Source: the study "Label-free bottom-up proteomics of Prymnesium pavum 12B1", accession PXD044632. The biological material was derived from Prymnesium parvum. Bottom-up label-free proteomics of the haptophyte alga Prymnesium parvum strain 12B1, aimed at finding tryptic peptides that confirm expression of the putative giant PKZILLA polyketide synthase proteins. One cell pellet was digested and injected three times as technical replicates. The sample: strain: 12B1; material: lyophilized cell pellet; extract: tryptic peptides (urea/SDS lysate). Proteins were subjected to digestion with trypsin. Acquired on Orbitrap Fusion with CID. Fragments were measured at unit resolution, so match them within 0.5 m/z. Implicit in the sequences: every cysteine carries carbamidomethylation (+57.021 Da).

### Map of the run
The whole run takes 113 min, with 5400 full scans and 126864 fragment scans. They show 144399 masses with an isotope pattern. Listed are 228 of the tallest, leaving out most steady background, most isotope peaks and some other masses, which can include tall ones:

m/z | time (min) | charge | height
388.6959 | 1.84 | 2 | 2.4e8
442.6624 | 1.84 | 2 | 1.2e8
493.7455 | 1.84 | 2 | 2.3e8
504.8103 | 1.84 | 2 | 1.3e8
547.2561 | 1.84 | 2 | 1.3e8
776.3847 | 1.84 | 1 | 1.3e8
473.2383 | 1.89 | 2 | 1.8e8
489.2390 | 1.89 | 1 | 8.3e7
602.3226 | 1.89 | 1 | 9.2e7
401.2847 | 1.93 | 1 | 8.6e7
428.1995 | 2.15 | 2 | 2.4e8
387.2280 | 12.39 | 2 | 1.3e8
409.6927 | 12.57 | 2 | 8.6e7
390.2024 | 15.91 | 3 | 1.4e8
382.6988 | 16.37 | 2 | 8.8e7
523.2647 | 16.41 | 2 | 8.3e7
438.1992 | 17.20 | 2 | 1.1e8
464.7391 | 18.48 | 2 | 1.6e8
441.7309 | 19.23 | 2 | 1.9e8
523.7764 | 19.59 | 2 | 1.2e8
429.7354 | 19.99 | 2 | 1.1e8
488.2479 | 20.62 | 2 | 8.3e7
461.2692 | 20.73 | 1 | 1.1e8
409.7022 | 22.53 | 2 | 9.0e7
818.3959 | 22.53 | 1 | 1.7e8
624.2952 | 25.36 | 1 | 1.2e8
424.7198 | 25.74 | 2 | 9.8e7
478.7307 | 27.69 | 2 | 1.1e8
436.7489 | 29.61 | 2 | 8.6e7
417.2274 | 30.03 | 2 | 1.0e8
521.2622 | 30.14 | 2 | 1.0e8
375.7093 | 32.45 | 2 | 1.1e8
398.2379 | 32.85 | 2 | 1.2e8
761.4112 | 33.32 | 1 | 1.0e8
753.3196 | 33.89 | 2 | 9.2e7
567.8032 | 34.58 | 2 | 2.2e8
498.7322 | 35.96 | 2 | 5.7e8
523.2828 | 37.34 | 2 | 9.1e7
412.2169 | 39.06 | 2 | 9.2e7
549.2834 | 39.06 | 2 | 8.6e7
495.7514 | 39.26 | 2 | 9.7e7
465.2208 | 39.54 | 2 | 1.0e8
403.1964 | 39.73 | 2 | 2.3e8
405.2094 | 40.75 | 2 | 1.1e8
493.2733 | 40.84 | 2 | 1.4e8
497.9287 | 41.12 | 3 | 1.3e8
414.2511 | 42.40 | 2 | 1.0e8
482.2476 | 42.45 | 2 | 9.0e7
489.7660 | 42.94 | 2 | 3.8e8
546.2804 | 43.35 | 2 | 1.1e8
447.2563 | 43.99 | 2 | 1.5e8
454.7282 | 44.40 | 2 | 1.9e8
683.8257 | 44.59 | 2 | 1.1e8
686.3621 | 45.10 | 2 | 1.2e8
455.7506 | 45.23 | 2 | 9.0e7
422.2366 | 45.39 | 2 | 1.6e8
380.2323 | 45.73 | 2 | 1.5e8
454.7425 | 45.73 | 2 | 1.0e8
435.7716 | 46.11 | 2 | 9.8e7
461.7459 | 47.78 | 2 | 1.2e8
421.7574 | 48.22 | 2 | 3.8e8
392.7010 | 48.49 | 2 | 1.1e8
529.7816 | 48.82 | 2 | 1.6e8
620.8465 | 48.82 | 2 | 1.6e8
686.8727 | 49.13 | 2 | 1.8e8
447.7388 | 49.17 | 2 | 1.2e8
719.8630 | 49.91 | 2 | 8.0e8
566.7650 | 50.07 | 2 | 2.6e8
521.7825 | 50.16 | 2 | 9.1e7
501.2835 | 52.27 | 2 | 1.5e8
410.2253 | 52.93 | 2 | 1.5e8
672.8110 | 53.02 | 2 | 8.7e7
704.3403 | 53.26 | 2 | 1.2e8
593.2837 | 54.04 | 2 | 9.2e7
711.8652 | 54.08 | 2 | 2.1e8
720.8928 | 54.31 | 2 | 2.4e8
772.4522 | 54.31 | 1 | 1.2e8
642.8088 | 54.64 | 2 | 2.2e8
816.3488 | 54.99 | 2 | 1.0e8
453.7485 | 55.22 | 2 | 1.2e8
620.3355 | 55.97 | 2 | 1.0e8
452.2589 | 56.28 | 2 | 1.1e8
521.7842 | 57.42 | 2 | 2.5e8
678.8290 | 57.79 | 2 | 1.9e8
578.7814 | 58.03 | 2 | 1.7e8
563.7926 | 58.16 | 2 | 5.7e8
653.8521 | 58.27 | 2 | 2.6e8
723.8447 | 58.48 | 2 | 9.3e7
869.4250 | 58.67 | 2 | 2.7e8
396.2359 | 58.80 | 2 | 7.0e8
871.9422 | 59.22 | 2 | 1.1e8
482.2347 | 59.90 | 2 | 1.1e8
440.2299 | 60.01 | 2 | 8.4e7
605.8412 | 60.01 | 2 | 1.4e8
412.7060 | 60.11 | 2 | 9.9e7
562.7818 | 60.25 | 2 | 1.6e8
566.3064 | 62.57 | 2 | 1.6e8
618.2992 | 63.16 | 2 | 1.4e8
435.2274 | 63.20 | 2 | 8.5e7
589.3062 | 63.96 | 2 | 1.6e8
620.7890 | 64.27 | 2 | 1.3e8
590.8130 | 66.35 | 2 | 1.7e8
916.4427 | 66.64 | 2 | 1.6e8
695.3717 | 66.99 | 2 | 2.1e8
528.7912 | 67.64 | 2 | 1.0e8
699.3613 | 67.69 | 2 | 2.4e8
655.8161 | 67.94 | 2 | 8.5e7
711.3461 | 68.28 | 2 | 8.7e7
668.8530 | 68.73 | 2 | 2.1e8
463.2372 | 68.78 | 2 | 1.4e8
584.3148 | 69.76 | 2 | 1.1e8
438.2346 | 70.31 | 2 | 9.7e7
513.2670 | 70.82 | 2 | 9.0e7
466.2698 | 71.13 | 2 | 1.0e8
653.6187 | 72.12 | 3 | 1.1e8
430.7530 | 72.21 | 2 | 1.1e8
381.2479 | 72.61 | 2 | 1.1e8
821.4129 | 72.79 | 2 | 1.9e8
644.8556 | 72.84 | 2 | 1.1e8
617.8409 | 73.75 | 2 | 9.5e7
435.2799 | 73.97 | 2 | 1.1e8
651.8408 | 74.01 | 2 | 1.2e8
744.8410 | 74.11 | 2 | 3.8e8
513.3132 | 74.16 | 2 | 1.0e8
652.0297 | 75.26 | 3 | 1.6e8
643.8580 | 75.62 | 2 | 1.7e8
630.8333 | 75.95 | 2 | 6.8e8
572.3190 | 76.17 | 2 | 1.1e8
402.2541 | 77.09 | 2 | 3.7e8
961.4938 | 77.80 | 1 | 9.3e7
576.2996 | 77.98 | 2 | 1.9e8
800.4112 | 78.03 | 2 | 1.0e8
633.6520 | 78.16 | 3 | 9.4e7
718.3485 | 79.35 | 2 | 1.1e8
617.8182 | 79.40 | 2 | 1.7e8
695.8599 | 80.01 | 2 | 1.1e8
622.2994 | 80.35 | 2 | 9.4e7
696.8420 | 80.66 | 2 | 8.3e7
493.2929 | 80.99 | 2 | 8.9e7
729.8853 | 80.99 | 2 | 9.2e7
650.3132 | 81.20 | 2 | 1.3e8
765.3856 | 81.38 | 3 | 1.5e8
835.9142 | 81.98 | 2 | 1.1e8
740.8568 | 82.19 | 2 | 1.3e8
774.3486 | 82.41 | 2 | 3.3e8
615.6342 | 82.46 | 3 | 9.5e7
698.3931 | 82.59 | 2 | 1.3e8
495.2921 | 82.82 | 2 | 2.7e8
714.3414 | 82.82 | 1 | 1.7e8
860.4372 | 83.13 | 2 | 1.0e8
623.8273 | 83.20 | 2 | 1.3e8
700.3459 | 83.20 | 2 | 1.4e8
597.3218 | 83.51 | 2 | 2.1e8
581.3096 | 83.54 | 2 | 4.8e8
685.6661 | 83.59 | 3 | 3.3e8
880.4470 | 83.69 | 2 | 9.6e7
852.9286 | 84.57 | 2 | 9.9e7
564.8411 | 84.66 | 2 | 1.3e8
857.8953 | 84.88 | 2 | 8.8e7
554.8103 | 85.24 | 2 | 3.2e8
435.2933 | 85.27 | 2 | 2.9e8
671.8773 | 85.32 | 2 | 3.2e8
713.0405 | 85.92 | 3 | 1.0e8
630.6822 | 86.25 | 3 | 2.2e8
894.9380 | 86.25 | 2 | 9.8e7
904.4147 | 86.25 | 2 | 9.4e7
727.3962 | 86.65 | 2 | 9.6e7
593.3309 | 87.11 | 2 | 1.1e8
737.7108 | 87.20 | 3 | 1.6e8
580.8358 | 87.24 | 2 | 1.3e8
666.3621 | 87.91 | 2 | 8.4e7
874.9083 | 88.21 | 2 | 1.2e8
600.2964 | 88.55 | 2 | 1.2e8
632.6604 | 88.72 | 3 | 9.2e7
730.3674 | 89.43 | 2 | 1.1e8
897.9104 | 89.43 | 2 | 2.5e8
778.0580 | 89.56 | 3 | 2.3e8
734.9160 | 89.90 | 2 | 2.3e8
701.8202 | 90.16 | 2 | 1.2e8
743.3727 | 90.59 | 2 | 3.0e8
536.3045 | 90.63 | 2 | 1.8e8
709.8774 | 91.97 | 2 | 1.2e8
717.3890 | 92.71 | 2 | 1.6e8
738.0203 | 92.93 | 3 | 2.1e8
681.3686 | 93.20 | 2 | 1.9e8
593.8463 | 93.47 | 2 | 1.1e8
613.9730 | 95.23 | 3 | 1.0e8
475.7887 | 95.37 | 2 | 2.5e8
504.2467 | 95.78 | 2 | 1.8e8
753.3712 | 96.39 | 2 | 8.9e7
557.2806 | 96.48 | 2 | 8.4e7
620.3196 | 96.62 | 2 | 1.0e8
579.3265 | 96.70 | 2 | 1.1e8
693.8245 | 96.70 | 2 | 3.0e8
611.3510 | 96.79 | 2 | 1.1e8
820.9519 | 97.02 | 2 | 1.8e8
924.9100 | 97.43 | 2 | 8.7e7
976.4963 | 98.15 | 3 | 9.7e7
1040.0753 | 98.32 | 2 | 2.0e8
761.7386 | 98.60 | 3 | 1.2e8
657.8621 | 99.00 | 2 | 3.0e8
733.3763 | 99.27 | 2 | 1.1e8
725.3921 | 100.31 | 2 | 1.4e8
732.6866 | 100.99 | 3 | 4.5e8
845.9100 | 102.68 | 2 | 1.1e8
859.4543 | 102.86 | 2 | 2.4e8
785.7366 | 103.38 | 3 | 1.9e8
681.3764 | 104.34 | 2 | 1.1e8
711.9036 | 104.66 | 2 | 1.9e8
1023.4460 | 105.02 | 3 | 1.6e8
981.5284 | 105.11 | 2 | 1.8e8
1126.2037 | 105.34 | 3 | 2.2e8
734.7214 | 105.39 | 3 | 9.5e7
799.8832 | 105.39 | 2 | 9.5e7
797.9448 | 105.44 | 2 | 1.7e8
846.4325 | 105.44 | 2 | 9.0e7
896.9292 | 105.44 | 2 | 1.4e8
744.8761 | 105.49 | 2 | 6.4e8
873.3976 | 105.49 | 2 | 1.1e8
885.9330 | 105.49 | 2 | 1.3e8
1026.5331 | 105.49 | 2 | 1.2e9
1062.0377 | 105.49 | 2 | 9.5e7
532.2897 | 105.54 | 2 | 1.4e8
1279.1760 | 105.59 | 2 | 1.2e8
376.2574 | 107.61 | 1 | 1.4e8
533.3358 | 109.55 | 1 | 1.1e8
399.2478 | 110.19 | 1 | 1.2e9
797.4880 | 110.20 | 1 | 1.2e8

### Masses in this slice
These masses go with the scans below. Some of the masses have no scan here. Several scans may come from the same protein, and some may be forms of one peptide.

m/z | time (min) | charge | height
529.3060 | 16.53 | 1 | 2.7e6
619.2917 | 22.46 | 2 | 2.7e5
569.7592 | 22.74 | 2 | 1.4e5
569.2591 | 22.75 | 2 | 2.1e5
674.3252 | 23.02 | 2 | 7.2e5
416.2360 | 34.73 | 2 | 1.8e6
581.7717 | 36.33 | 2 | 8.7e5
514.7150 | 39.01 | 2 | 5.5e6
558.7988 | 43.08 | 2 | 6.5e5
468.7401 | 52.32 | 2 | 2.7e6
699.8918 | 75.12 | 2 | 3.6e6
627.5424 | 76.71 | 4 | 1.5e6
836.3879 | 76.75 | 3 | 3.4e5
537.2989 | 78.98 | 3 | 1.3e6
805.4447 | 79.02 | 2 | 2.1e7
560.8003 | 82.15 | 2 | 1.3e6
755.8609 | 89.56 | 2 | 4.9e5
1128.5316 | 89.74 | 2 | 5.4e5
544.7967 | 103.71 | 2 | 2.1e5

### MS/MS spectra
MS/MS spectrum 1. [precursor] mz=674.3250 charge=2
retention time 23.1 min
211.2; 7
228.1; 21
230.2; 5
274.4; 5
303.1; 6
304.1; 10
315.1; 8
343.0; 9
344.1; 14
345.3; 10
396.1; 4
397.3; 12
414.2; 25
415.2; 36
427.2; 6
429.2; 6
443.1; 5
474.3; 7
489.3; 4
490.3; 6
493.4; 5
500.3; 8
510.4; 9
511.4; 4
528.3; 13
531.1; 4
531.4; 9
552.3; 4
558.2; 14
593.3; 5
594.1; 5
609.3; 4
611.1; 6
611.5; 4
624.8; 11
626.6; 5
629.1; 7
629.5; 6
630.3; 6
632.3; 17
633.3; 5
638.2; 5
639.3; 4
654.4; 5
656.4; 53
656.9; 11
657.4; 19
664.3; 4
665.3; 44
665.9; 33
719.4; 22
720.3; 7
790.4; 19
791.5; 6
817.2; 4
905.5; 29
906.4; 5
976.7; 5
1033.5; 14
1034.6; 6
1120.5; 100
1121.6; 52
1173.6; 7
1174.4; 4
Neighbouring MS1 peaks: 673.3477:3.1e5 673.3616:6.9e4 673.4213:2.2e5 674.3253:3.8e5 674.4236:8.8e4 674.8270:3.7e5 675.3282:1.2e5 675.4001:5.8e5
Peak identities: y4 474.3 | y5 +G 531.4 | y6 +T 632.3 | y7 +S 719.4 | y8 +A 790.4 | y9 +D 905.5 | y11 +GA 1033.5 | y12 +S 1120.5 | y13++ +Q 624.8 | b2 +VQ 228.1 | b3 +S 315.1 | b5 +GA 443.1 | b6 +D 558.2 | b13 1173.6 | b2-NH3 211.2 | a4 344.1 | a5 415.2 | precursor-H2O++ 665.3 | y6 13C 633.3 | y7 13C 720.3 | y8 13C 791.5 | y9 13C 906.4 | y11 13C 1034.6 | y12 13C 1121.6 | b13 13C 1174.4
Putative IDs: {"VQSGADASTGEAVR": "firm, 99%"}
Protein: Uncharacterized protein (AB1Y20_010305, A0AB34K935)

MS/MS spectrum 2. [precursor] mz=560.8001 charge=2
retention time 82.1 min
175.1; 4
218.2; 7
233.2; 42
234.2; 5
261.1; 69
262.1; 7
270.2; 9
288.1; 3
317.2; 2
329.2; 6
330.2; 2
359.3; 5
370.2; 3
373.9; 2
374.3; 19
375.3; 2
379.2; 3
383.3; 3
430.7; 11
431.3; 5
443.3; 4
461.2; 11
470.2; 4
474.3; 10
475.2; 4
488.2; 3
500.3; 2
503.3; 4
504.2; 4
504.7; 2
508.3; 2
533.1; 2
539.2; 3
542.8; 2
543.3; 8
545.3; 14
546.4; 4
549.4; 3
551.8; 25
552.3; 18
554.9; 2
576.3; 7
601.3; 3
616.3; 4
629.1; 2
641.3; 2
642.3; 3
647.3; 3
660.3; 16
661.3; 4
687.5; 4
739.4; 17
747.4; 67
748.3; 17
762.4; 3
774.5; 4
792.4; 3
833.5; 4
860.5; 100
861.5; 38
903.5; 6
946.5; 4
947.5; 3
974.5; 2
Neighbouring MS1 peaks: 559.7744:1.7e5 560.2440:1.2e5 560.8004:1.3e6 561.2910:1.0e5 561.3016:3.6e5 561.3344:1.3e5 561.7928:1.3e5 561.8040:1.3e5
Peak identities: y1 +R 175.1 | y2 +L 288.1 | y3 +A 359.3 | y4 +D 474.3 | y5 +A 545.3 | y6 +D 660.3 | y7 +S 747.4 | y8 +I 860.5 | y8++ 430.7 | b2 +LF 261.1 | b4 +IS 461.2 | b5 +D 576.3 | b6 +A 647.3 | b7 +D 762.4 | b8 +A 833.5 | b9 +L 946.5 | y2-H2O 270.2 | y6-H2O 642.3 | b4-H2O 443.3 | a2 233.2 | b3 or y7++ 374.3 | precursor-H2O++ 551.8 | y4 13C 475.2 | y5 13C 546.4 | y6 13C 661.3 | y7 13C 748.3 | y8 13C 861.5 | b9 13C 947.5
Putative IDs: {"LFISDADALR": "firm, 99%"}
Protein: Rubisco LSMT substrate-binding domain-containing protein (AB1Y20_020348, A0AB34JX58)

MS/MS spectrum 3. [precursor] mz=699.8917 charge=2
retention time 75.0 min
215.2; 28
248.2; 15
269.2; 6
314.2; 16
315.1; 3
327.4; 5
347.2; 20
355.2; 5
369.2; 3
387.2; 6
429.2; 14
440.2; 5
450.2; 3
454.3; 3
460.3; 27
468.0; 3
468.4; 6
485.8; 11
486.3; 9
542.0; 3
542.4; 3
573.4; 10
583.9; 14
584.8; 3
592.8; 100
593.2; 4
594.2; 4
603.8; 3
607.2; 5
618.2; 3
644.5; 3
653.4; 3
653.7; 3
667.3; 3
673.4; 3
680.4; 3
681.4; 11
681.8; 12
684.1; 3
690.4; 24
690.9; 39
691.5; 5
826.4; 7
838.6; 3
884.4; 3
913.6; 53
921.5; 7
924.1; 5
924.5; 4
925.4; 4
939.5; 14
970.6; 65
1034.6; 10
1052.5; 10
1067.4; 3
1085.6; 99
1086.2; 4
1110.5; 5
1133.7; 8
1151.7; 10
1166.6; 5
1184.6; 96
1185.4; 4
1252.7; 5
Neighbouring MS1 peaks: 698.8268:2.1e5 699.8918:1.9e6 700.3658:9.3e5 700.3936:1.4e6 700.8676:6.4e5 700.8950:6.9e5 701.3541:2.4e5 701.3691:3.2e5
Peak identities: y2 +TK 248.2 | y3 +V 347.2 | y4 +I 460.3 | y5 +I 573.4 | y6 +A 644.5 | y9 +PDG 913.6 | y10 +G 970.6 | y10++ 485.8 | y11 +D 1085.6 | y12 +V 1184.6 | y12++ 592.8 | b2 +TI 215.2 | b3 +V 314.2 | b4 +D 429.2 | b5 +G 486.3 | b9 826.4 | b10 +I 939.5 | b11 +I 1052.5 | b12 +V 1151.7 | b13 +T 1252.7 | y12-H2O 1166.6 | y12-H2O++ 583.9 | b7-H2O 680.4 | b10-H2O 921.5 | b11-H2O 1034.6 | b12-H2O 1133.7 | precursor-H2O++ 690.9
Putative IDs: {"TIVDGPDGAIIVTK": "firm, 99%"}
Protein: Rieske domain-containing protein (AB1Y20_016898, A0AB34IC84)

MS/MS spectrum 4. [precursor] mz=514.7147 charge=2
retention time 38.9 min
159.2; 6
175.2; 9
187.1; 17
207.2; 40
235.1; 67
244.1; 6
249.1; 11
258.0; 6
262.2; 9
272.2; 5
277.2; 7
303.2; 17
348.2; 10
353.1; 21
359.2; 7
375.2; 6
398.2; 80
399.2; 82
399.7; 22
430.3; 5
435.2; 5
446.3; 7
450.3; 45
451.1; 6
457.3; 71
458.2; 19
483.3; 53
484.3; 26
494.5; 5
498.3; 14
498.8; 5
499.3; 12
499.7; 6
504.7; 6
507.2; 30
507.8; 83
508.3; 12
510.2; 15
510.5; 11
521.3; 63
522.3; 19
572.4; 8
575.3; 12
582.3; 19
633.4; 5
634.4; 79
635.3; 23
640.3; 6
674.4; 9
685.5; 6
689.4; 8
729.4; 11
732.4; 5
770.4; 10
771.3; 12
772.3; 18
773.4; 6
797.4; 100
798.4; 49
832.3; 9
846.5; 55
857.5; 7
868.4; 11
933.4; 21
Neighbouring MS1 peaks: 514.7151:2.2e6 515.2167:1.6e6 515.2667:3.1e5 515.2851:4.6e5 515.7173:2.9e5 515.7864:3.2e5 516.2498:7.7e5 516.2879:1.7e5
Peak identities: -
Putative IDs: unassigned

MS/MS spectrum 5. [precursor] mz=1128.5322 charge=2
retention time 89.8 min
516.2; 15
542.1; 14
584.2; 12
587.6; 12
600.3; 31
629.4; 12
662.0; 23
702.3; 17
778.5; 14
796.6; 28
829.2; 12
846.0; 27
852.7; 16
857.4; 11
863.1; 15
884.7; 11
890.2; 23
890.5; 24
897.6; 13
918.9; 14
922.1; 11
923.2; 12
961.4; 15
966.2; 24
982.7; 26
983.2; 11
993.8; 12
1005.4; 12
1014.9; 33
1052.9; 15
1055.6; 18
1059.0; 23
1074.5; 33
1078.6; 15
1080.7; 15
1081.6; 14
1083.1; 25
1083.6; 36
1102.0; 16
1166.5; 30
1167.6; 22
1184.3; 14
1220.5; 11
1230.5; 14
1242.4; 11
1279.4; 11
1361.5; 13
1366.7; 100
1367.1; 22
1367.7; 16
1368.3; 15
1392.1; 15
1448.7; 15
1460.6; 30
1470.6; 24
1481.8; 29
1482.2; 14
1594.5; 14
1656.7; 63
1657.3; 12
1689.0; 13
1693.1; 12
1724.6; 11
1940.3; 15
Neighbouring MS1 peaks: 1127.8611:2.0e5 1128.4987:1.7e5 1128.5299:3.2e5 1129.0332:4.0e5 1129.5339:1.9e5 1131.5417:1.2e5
Peak identities: y6 600.3 | y8 +PV 796.6 | y10 +GE 982.7 | y11 +T 1083.6 | y13 +PW 1366.7 | y14 +D 1481.8 | b8 890.5 | b13 1460.6 | b15 +PV 1656.7 | y8-H2O 778.5 | b5-H2O 516.2
Putative IDs: {"STESEQLDPWTGEPVPDAVAK": "good, 90%"}
Protein: Plastid lipid-associated protein/fibrillin conserved domain-containing protein (AB1Y20_016048, A0AB34K4S4)

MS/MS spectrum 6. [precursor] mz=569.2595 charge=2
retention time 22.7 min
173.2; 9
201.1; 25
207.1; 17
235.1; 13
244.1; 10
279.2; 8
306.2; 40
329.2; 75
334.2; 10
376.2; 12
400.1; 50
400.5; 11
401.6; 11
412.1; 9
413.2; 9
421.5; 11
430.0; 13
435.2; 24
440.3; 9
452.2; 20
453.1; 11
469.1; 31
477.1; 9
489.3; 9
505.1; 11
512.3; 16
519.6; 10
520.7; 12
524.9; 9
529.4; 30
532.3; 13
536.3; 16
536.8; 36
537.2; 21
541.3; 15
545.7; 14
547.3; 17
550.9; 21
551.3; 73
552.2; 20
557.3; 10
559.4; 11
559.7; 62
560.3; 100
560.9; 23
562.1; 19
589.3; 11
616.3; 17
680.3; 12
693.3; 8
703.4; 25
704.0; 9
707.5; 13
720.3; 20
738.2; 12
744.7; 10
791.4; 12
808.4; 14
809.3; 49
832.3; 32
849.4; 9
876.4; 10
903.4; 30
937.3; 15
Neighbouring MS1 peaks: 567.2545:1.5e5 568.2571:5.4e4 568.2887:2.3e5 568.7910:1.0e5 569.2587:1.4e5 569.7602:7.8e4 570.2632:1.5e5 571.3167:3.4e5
Peak identities: y3 +PGR 329.2 | y4 +A 400.1 | y5 +E 529.4 | y6 +S 616.3 | y7 +S 703.4 | y8 +E 832.3 | y9 +A 903.4 | y9++ 452.2 | b2 +AY 235.1 | b3 +A 306.2 | b4 +E 435.2 | b7 +SSE 738.2 | b8 +A 809.3 | y5-NH3 512.3 | b7-H2O 720.3 | b8-H2O 791.4 | a2 207.1 | precursor-H2O++ 560.3
Putative IDs: {"AYAESSEAPGR": "firm, 99%"}
Protein: AB hydrolase-1 domain-containing protein (AB1Y20_001355, A0AB34KB28)

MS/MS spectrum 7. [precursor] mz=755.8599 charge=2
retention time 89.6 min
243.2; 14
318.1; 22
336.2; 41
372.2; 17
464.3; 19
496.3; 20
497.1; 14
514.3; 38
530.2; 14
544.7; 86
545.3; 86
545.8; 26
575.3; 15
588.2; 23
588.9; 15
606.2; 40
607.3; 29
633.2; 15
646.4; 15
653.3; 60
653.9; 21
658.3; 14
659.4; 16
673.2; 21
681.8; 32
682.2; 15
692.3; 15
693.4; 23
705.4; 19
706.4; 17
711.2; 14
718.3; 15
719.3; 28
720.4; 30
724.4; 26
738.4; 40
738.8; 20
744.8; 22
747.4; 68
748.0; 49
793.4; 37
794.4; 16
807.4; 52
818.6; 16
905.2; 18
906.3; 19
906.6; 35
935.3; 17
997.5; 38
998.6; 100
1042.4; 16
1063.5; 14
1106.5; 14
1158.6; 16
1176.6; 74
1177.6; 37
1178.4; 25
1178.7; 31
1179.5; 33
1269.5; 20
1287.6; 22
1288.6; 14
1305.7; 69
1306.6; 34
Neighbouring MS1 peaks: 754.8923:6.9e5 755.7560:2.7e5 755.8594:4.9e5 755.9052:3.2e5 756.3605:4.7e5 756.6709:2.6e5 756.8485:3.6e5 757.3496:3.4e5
Peak identities: y5 606.2 | y6 +I 719.3 | y7 +V 818.6 | y12++ 720.4 | b5 530.2 | b6 +Y 693.4 | y5-H2O 588.2
Putative IDs: {"ALVDMYVIDNSDR": "good, 90%"}
Protein: Cyclic nucleotide-binding domain-containing protein (AB1Y20_019901, A0AB34JVT6)

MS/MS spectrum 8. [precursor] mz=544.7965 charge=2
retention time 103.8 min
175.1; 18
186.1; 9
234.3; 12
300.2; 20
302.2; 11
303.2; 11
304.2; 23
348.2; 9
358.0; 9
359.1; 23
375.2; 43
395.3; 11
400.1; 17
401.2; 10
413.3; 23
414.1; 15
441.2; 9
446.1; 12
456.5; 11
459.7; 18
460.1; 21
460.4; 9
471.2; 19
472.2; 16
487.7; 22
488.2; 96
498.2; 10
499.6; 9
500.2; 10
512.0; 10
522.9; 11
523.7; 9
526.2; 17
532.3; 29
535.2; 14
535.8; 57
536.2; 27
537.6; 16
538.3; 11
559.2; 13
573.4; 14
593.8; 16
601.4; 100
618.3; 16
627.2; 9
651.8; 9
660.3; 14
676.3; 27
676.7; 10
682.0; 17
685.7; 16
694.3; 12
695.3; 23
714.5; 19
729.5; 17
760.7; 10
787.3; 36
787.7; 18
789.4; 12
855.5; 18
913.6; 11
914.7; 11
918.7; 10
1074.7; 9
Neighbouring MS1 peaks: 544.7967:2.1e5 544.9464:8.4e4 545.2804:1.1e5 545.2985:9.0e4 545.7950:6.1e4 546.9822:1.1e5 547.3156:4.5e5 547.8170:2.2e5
Peak identities: y1 +R 175.1 | y2 +E 304.2 | y3 +A 375.2 | y5 +LL 601.4 | y6 +W 787.3 | b3 +LGM 302.2 | b6 +WLL 714.5 | b8 +AE 914.7 | y4 or b4 488.2 | precursor-H2O++ 535.8
Putative IDs: {"LGMWLLAER": "firm, 99%"}
Protein: Rubisco LSMT substrate-binding domain-containing protein (AB1Y20_020348, A0AB34JX58)

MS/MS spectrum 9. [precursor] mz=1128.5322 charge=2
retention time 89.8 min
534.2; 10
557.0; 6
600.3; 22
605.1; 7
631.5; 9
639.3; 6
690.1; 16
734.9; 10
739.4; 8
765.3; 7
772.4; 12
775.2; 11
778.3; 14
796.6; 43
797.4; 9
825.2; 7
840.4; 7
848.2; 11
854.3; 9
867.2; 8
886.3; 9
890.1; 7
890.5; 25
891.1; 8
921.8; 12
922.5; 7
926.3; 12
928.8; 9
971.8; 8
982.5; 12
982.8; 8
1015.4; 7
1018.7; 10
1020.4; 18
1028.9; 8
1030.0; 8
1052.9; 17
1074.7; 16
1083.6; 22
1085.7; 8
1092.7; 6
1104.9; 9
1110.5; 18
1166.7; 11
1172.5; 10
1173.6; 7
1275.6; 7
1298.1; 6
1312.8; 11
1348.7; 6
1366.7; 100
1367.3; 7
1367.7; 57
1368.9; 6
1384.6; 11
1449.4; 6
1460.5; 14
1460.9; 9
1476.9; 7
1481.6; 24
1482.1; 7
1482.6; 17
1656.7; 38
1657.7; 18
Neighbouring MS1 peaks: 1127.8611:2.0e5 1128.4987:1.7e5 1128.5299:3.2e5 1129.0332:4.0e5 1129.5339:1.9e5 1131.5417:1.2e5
Same precursor as scan 5 and at about the same time. The peaks in common include scan 5's b13, b15, y6, y8, y10, y11, y13 and y14.
Peak identities: y6 600.3 | y8 +PV 796.6 | y10 +GE 982.5 | y11 +T 1083.6 | y13 +PW 1366.7 | y14 +D 1481.6 | b5 534.2 | b7 +QL 775.2 | b8 +D 890.5 | b13 1460.5 | b15 +PV 1656.7 | y13-H2O 1348.7 | y8 13C 797.4 | b15 13C 1657.7
Putative IDs: {"STESEQLDPWTGEPVPDAVAK": "good, 90%"}
Protein: Plastid lipid-associated protein/fibrillin conserved domain-containing protein (AB1Y20_016048, A0AB34K4S4)

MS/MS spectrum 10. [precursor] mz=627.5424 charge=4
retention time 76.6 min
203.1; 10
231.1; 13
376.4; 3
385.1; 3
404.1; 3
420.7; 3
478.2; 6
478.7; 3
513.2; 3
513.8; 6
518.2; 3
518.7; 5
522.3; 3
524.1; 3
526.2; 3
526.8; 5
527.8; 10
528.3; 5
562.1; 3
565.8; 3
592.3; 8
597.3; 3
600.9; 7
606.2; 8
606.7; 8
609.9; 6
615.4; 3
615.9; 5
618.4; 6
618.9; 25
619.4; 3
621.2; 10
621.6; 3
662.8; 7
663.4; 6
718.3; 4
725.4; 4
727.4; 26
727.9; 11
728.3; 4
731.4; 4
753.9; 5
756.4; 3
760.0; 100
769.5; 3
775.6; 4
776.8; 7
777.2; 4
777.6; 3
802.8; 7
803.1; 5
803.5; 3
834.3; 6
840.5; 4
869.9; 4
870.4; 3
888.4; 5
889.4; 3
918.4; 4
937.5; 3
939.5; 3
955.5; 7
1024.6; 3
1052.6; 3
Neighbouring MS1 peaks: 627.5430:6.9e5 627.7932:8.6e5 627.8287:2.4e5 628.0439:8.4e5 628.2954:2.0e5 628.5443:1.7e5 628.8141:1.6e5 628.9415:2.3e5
Peak identities: y3 +PCK 404.1 | y8 888.4 | y10++ +WH 606.7 | y12++ +EL 727.4 | y16+++ 618.9 | y20+++ 760.0 | b2 +TE 231.1 | b7 769.5 | b8 +A 840.5 | b9 +D 955.5 | b10++ +V 527.8 | b19++ 1052.6 | a2 203.1 | b11++ or b16+++ 592.3 | y8 13C 889.4
Putative IDs: {"TEGRPLDADVELWHGPDNTPCK": "firm, 99%"}
Protein: Beta-mannosidase (AB1Y20_017485, A0AB34JNK7)

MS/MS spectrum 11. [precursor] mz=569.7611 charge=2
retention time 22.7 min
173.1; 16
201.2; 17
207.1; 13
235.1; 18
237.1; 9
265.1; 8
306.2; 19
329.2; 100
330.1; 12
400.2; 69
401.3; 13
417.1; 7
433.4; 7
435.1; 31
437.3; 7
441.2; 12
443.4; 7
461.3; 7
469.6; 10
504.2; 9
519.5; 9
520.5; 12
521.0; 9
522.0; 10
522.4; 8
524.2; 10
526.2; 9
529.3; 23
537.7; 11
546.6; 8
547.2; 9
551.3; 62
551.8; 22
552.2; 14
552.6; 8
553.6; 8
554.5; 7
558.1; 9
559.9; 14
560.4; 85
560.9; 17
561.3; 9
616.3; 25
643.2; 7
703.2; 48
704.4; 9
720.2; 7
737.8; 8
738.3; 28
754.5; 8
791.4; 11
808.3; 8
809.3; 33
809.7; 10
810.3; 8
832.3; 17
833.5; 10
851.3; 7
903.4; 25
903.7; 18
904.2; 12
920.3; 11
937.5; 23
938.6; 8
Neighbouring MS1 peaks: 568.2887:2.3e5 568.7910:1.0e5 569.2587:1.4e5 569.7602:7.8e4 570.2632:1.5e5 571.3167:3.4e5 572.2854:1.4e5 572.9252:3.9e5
Peak identities: y3 +PGR 329.2 | y4 +A 400.2 | y5 +E 529.3 | y5++ 265.1 | y6 +S 616.3 | y7 +S 703.2 | y8 +E 832.3 | y9 +A 903.4 | b2 +AY 235.1 | b3 +A 306.2 | b4 +E 435.1 | b7 +SSE 738.3 | b8 +A 809.3 | y9-H2O++ 443.4 | b4-H2O 417.1 | b5-H2O 504.2 | b7-H2O 720.2 | a2 207.1 | precursor-H2O++ 560.4 | y4 13C 401.3 | y8 13C 833.5
Putative IDs: {"AYAESSEAPGR isolated at M+1": "firm, 99%"}
Protein: AB hydrolase-1 domain-containing protein (AB1Y20_001355, A0AB34KB28)

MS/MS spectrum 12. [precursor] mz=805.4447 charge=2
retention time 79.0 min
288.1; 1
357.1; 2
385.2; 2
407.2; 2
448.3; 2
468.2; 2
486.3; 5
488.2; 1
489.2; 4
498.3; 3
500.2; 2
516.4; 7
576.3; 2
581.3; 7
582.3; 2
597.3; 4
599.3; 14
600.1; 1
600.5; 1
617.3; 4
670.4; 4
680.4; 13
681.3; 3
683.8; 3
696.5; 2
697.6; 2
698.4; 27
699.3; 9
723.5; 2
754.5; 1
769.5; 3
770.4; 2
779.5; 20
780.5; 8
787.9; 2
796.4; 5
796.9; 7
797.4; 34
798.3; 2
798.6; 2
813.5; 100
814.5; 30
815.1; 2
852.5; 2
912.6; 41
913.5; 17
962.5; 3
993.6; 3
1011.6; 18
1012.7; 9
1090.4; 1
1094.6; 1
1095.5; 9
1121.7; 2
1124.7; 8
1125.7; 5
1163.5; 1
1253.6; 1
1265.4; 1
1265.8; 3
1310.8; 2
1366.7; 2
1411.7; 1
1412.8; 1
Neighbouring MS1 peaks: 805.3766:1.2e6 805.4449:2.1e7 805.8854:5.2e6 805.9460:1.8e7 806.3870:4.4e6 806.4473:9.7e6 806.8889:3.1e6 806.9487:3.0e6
Peak identities: y5 489.2 | y6 +Q 617.3 | y8 +PV 813.5 | y9 +V 912.6 | y10 +V 1011.6 | y11 +L 1124.7 | b4 357.1 | b5 +E 486.3 | b6 +L 599.3 | b7 +V 698.4 | b8 +V 797.4 | b11 +PVQ 1121.7 | b6-H2O 581.3 | b7-H2O 680.4 | b8-H2O 779.5 | a7 670.4 | a8 769.5 | b6-H2O 13C 582.3 | b7-H2O 13C 681.3 | b7 13C 699.3 | b8-H2O 13C 780.5 | b8 13C 798.3 | y8 13C 814.5 | y9 13C 913.5 | y10 13C 1012.7 | y11 13C 1125.7
Putative IDs: {"TPTGELVVPVQGGSLR": "firm, 99%"}
Protein: Beta-mannosidase (AB1Y20_017485, A0AB34JNK7)

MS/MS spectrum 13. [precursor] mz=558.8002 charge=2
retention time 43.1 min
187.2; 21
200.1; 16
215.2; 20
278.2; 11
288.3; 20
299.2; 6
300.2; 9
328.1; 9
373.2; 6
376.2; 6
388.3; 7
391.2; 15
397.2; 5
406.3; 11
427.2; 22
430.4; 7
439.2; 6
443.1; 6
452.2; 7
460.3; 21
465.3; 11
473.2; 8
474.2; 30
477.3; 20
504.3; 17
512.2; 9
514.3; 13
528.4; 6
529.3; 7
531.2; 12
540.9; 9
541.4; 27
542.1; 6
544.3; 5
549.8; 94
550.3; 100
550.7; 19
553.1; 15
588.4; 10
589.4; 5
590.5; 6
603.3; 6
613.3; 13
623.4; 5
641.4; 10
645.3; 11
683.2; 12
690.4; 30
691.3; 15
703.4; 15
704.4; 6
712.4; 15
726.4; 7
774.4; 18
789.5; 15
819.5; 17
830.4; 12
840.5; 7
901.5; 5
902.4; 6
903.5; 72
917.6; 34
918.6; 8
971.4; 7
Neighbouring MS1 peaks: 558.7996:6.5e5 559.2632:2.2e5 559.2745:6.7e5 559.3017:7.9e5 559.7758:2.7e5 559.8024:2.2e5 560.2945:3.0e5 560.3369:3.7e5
Peak identities: y3 +SER 391.2 | y4 +L 504.3 | y5 +V 603.3 | y6 +S 690.4 | y7 +V 789.5 | y8 +Q 917.6 | b2 +AQ 200.1 | b3 +Q 328.1 | b4 +V 427.2 | b5 +S 514.3 | b6 +V 613.3 | b7 +L 726.4 | y3-H2O 373.2 | a3 300.2 | precursor-H2O++ 550.3 | y6 13C 691.3 | y8 13C 918.6
Putative IDs: {"AQQVSVLSER": "firm, 99%"}
Protein: Uncharacterized protein (AB1Y20_010305, A0AB34K935)

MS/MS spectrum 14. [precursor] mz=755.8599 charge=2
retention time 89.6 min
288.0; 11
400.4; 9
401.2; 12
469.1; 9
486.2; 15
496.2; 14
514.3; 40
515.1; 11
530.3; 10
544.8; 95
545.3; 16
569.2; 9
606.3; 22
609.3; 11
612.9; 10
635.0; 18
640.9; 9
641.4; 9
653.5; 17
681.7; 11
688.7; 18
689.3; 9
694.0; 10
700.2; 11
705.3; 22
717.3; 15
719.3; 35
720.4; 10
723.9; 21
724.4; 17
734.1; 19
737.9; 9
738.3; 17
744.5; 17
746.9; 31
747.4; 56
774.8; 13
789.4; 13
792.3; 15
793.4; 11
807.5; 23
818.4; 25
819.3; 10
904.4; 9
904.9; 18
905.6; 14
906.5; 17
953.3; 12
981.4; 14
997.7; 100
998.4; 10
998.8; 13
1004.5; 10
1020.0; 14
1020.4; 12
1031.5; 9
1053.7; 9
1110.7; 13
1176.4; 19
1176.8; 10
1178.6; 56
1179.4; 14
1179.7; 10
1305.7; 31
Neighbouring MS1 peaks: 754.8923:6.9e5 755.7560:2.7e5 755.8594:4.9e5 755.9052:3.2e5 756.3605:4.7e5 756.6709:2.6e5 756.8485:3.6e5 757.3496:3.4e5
The same precursor as scan 7 and at about the same time. Shared peaks include scan 7's b5, y5, y6 and y7.
Peak identities: y5 606.3 | y6 +I 719.3 | y7 +V 818.4 | y8 +Y 981.4 | b5 530.3 | b7 +YV 792.3 | b8 +I 905.6 | b9 +D 1020.4 | precursor-H2O++ 746.9 | y6 13C 720.4 | y7 13C 819.3
Putative IDs: {"ALVDMYVIDNSDR": "firm, 99%"}
Protein: Cyclic nucleotide-binding domain-containing protein (AB1Y20_019901, A0AB34JVT6)

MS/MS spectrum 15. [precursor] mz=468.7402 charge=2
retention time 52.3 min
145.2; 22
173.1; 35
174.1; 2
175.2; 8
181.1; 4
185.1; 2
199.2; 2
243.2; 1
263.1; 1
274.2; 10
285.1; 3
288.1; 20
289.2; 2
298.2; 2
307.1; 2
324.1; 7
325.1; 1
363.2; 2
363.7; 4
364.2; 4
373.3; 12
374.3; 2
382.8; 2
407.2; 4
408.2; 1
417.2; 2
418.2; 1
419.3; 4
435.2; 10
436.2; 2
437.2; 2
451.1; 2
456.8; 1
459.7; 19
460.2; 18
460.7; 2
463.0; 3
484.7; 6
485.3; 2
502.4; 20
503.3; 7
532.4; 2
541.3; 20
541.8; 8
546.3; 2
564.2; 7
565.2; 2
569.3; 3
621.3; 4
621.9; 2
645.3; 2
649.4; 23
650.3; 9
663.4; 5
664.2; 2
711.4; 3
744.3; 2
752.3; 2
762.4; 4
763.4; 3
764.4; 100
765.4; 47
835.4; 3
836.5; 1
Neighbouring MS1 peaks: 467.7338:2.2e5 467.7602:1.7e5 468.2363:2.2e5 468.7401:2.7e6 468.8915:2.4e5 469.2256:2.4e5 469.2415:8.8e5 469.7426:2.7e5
Peak identities: y1 +R 175.2 | y2 +V 274.2 | y3 +V 373.3 | y4 +E 502.4 | y5 +F 649.4 | y6 +D 764.4 | y7 +A 835.4 | b2 +TA 173.1 | b3 +D 288.1 | b4 +F 435.2 | b5 +E 564.2 | b6 +V 663.4 | b7 +V 762.4 | a2 145.2 | precursor-H2O++ 459.7 | y3 13C 374.3 | b4 13C 436.2 | y4 13C 503.3 | b5 13C 565.2 | y5 13C 650.3 | b7 13C 763.4 | y6 13C 765.4 | y7 13C 836.5
Putative IDs: {"TADFEVVR": "firm, 99%"}
Protein: Actin-related protein 2 (AB1Y20_006427, A0AB34J371)

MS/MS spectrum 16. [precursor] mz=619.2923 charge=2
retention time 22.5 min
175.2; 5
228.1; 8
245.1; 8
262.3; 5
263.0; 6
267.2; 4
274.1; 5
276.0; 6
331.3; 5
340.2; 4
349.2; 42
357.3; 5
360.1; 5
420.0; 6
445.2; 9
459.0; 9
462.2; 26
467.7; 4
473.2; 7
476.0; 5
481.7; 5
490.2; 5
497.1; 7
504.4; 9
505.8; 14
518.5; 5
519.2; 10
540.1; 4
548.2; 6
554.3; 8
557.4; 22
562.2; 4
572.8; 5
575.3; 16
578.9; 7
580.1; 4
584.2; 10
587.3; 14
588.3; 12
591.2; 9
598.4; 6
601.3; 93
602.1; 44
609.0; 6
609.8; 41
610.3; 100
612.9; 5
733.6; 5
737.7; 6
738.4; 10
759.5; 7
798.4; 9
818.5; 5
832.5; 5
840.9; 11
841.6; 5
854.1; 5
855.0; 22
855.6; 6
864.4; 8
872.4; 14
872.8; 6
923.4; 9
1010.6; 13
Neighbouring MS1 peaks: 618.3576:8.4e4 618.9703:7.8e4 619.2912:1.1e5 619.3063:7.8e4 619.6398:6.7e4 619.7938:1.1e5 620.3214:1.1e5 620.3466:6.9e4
Peak identities: y1 +R 175.2 | y2 +S 262.3 | y3 +S 349.2 | y4 +I 462.2 | y5 +E 591.2 | y6 +M(ox) 738.4 | y8 +GQ 923.4 | y9 +S 1010.6 | y9++ 505.8 | b2 +QV 228.1 | y2-NH3 245.1 | y4-NH3 445.2 | b8-NH3 872.4 | precursor-H2O++ 610.3
Putative IDs: {"QVSGQM(ox)EISSR": "firm, 99%"}
Protein: Autophagy-related protein 27 (AB1Y20_017971, A0AB34JN66)

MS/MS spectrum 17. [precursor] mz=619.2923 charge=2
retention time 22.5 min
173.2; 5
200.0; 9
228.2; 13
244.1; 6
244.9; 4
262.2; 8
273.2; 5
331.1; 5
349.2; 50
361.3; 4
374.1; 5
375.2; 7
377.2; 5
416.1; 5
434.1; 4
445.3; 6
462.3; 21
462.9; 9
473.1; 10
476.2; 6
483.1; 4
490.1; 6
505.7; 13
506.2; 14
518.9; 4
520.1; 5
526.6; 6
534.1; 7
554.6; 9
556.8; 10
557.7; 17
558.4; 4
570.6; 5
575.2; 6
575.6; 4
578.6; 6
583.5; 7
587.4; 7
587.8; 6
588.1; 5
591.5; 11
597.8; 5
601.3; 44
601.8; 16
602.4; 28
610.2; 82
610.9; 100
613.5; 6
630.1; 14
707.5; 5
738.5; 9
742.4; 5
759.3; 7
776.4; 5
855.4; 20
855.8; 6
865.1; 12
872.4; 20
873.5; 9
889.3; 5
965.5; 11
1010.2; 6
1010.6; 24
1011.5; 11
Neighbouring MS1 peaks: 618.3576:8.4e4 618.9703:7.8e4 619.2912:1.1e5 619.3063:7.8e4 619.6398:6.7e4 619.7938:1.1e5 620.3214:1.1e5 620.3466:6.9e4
Same precursor as scan 16 and at about the same time. Recurring here: scan 16's b2, y2, y3, y4, y5, y6, y9 and y9++.
Peak identities: y2 +SR 262.2 | y3 +S 349.2 | y4 +I 462.3 | y5 +E 591.5 | y6 +M(ox) 738.5 | y9 +SGQ 1010.6 | y9++ 505.7 | b2 +QV 228.2 | b7 776.4 | y2-H2O 244.1 | y4-NH3 445.3 | b7-NH3 759.3 | b8-NH3 872.4 | a2 200.0 | precursor-H2O++ 610.2 | b8-NH3 13C 873.5 | y9 13C 1011.5
Putative IDs: {"QVSGQM(ox)EISSR": "firm, 99%"}
Protein: Autophagy-related protein 27 (AB1Y20_017971, A0AB34JN66)

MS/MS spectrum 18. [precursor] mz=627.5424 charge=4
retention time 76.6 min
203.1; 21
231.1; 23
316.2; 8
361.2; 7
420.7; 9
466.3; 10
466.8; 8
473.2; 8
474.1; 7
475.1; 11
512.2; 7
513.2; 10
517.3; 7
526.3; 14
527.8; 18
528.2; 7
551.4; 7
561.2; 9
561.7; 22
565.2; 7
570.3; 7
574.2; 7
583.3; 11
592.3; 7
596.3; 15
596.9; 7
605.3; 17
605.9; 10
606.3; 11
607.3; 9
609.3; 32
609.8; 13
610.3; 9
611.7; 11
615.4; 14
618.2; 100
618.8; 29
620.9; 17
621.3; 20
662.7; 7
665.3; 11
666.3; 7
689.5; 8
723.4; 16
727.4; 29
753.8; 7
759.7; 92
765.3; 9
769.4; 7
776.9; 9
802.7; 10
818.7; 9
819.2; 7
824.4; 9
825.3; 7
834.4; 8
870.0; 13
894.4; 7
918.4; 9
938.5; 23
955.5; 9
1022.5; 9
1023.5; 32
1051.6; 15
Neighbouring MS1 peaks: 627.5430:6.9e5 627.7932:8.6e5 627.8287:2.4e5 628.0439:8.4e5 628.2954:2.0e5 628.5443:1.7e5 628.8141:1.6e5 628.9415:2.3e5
Same precursor as scan 10 and at about the same time. The peaks in common include that scan's b2, b7, b9, b10++, y12++, y16+++ and y20+++.
Peak identities: y12++ 727.4 | y13++ +V 776.9 | y14++ +D 834.4 | y15++ +A 870.0 | y16+++ +D 618.8 | y20+++ 759.7 | b2 +TE 231.1 | b7 769.4 | b8++ +A 420.7 | b9 +D 955.5 | b10++ +V 527.8 | y18-H2O++ 1023.5 | b9-NH3 938.5 | b11-H2O++ 583.3 | y9++ or a5 513.2
Putative IDs: {"TEGRPLDADVELWHGPDNTPCK": "firm, 99%"}
Protein: Beta-mannosidase (AB1Y20_017485, A0AB34JNK7)

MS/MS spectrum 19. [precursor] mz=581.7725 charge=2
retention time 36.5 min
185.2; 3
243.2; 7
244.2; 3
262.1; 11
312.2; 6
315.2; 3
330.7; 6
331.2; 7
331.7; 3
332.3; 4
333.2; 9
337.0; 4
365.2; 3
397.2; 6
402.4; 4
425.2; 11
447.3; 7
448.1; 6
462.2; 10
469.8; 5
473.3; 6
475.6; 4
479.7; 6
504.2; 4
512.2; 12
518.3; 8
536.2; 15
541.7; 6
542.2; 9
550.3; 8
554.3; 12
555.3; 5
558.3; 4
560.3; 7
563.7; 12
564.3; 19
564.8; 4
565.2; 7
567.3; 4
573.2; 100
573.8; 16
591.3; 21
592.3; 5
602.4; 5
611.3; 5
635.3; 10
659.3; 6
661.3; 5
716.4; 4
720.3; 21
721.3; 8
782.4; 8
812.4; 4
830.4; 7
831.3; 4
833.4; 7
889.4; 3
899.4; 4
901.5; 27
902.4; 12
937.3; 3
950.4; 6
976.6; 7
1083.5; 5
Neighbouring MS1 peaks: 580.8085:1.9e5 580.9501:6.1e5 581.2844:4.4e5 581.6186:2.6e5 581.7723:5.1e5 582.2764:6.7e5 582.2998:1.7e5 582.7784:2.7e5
Peak identities: y4 402.4 | y5 +A 473.3 | y6 +E 602.4 | y9 +ADL 901.5 | b2 +TC 262.1 | b3 +A 333.2 | y8-H2O 812.4 | precursor-H2O++ 573.2 | y9 13C 902.4
Putative IDs: {"TCADLEASAPK": "good, 95%"}
Protein: Plastid lipid-associated protein/fibrillin conserved domain-containing protein (AB1Y20_016048, A0AB34K4S4)

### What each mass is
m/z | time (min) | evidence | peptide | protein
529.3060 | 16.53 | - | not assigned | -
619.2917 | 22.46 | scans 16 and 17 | QVSGQM(ox)EISSR | Autophagy-related protein 27 (A0AB34JN66)
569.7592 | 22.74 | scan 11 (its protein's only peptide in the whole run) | AYAESSEAPGR isolated at M+1 | AB hydrolase-1 domain-containing protein (A0AB34KB28) (rests on one peptide)
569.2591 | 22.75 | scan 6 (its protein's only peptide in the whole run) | AYAESSEAPGR | AB hydrolase-1 domain-containing protein (A0AB34KB28) (rests on one peptide)
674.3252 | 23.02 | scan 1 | VQSGADASTGEAVR | Uncharacterized protein (A0AB34K935)
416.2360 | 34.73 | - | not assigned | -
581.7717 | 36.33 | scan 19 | TCADLEASAPK | Plastid lipid-associated protein/fibrillin conserved domain-containing protein (A0AB34K4S4)
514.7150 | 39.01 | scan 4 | not assigned | -
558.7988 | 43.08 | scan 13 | AQQVSVLSER | Uncharacterized protein (A0AB34K935)
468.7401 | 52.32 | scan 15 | TADFEVVR | Actin-related protein 2 (A0AB34J371)
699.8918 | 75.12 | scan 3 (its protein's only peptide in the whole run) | TIVDGPDGAIIVTK | Rieske domain-containing protein (A0AB34IC84) (rests on one peptide)
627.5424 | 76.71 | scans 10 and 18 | TEGRPLDADVELWHGPDNTPCK | Beta-mannosidase (A0AB34JNK7)
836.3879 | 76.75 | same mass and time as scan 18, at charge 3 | TEGRPLDADVELWHGPDNTPCK | Beta-mannosidase (A0AB34JNK7)
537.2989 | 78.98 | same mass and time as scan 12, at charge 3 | TPTGELVVPVQGGSLR | Beta-mannosidase (A0AB34JNK7)
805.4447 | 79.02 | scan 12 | TPTGELVVPVQGGSLR | Beta-mannosidase (A0AB34JNK7)
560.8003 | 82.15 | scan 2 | LFISDADALR | Rubisco LSMT substrate-binding domain-containing protein (A0AB34JX58)
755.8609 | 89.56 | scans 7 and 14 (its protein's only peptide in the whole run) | ALVDMYVIDNSDR | Cyclic nucleotide-binding domain-containing protein (A0AB34JVT6) (rests on one peptide)
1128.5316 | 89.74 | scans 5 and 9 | STESEQLDPWTGEPVPDAVAK | Plastid lipid-associated protein/fibrillin conserved domain-containing protein (A0AB34K4S4)
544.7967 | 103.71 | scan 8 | LGMWLLAER | Rubisco LSMT substrate-binding domain-containing protein (A0AB34JX58)

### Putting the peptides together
- Scans 1 and 13: 2 peptides of Uncharacterized protein (AB1Y20_010305, A0AB34K935). These scans cover residues 86-95 and 428-441 of its 592 residues.
- Scans 2 and 8: 2 peptides of Rubisco LSMT substrate-binding domain-containing protein (AB1Y20_020348, A0AB34JX58). These scans cover residues 54-63 and 116-124 of its 487 residues.
- Scans 5, 9 and 19: 2 peptides of Plastid lipid-associated protein/fibrillin conserved domain-containing protein (AB1Y20_016048, A0AB34K4S4). These scans cover residues 47-57 and 277-297 of its 324 residues.
- Scans 10, 12 and 18: 2 peptides of Beta-mannosidase (AB1Y20_017485, A0AB34JNK7). These scans cover residues 81-96 and 114-135 of its 304 residues.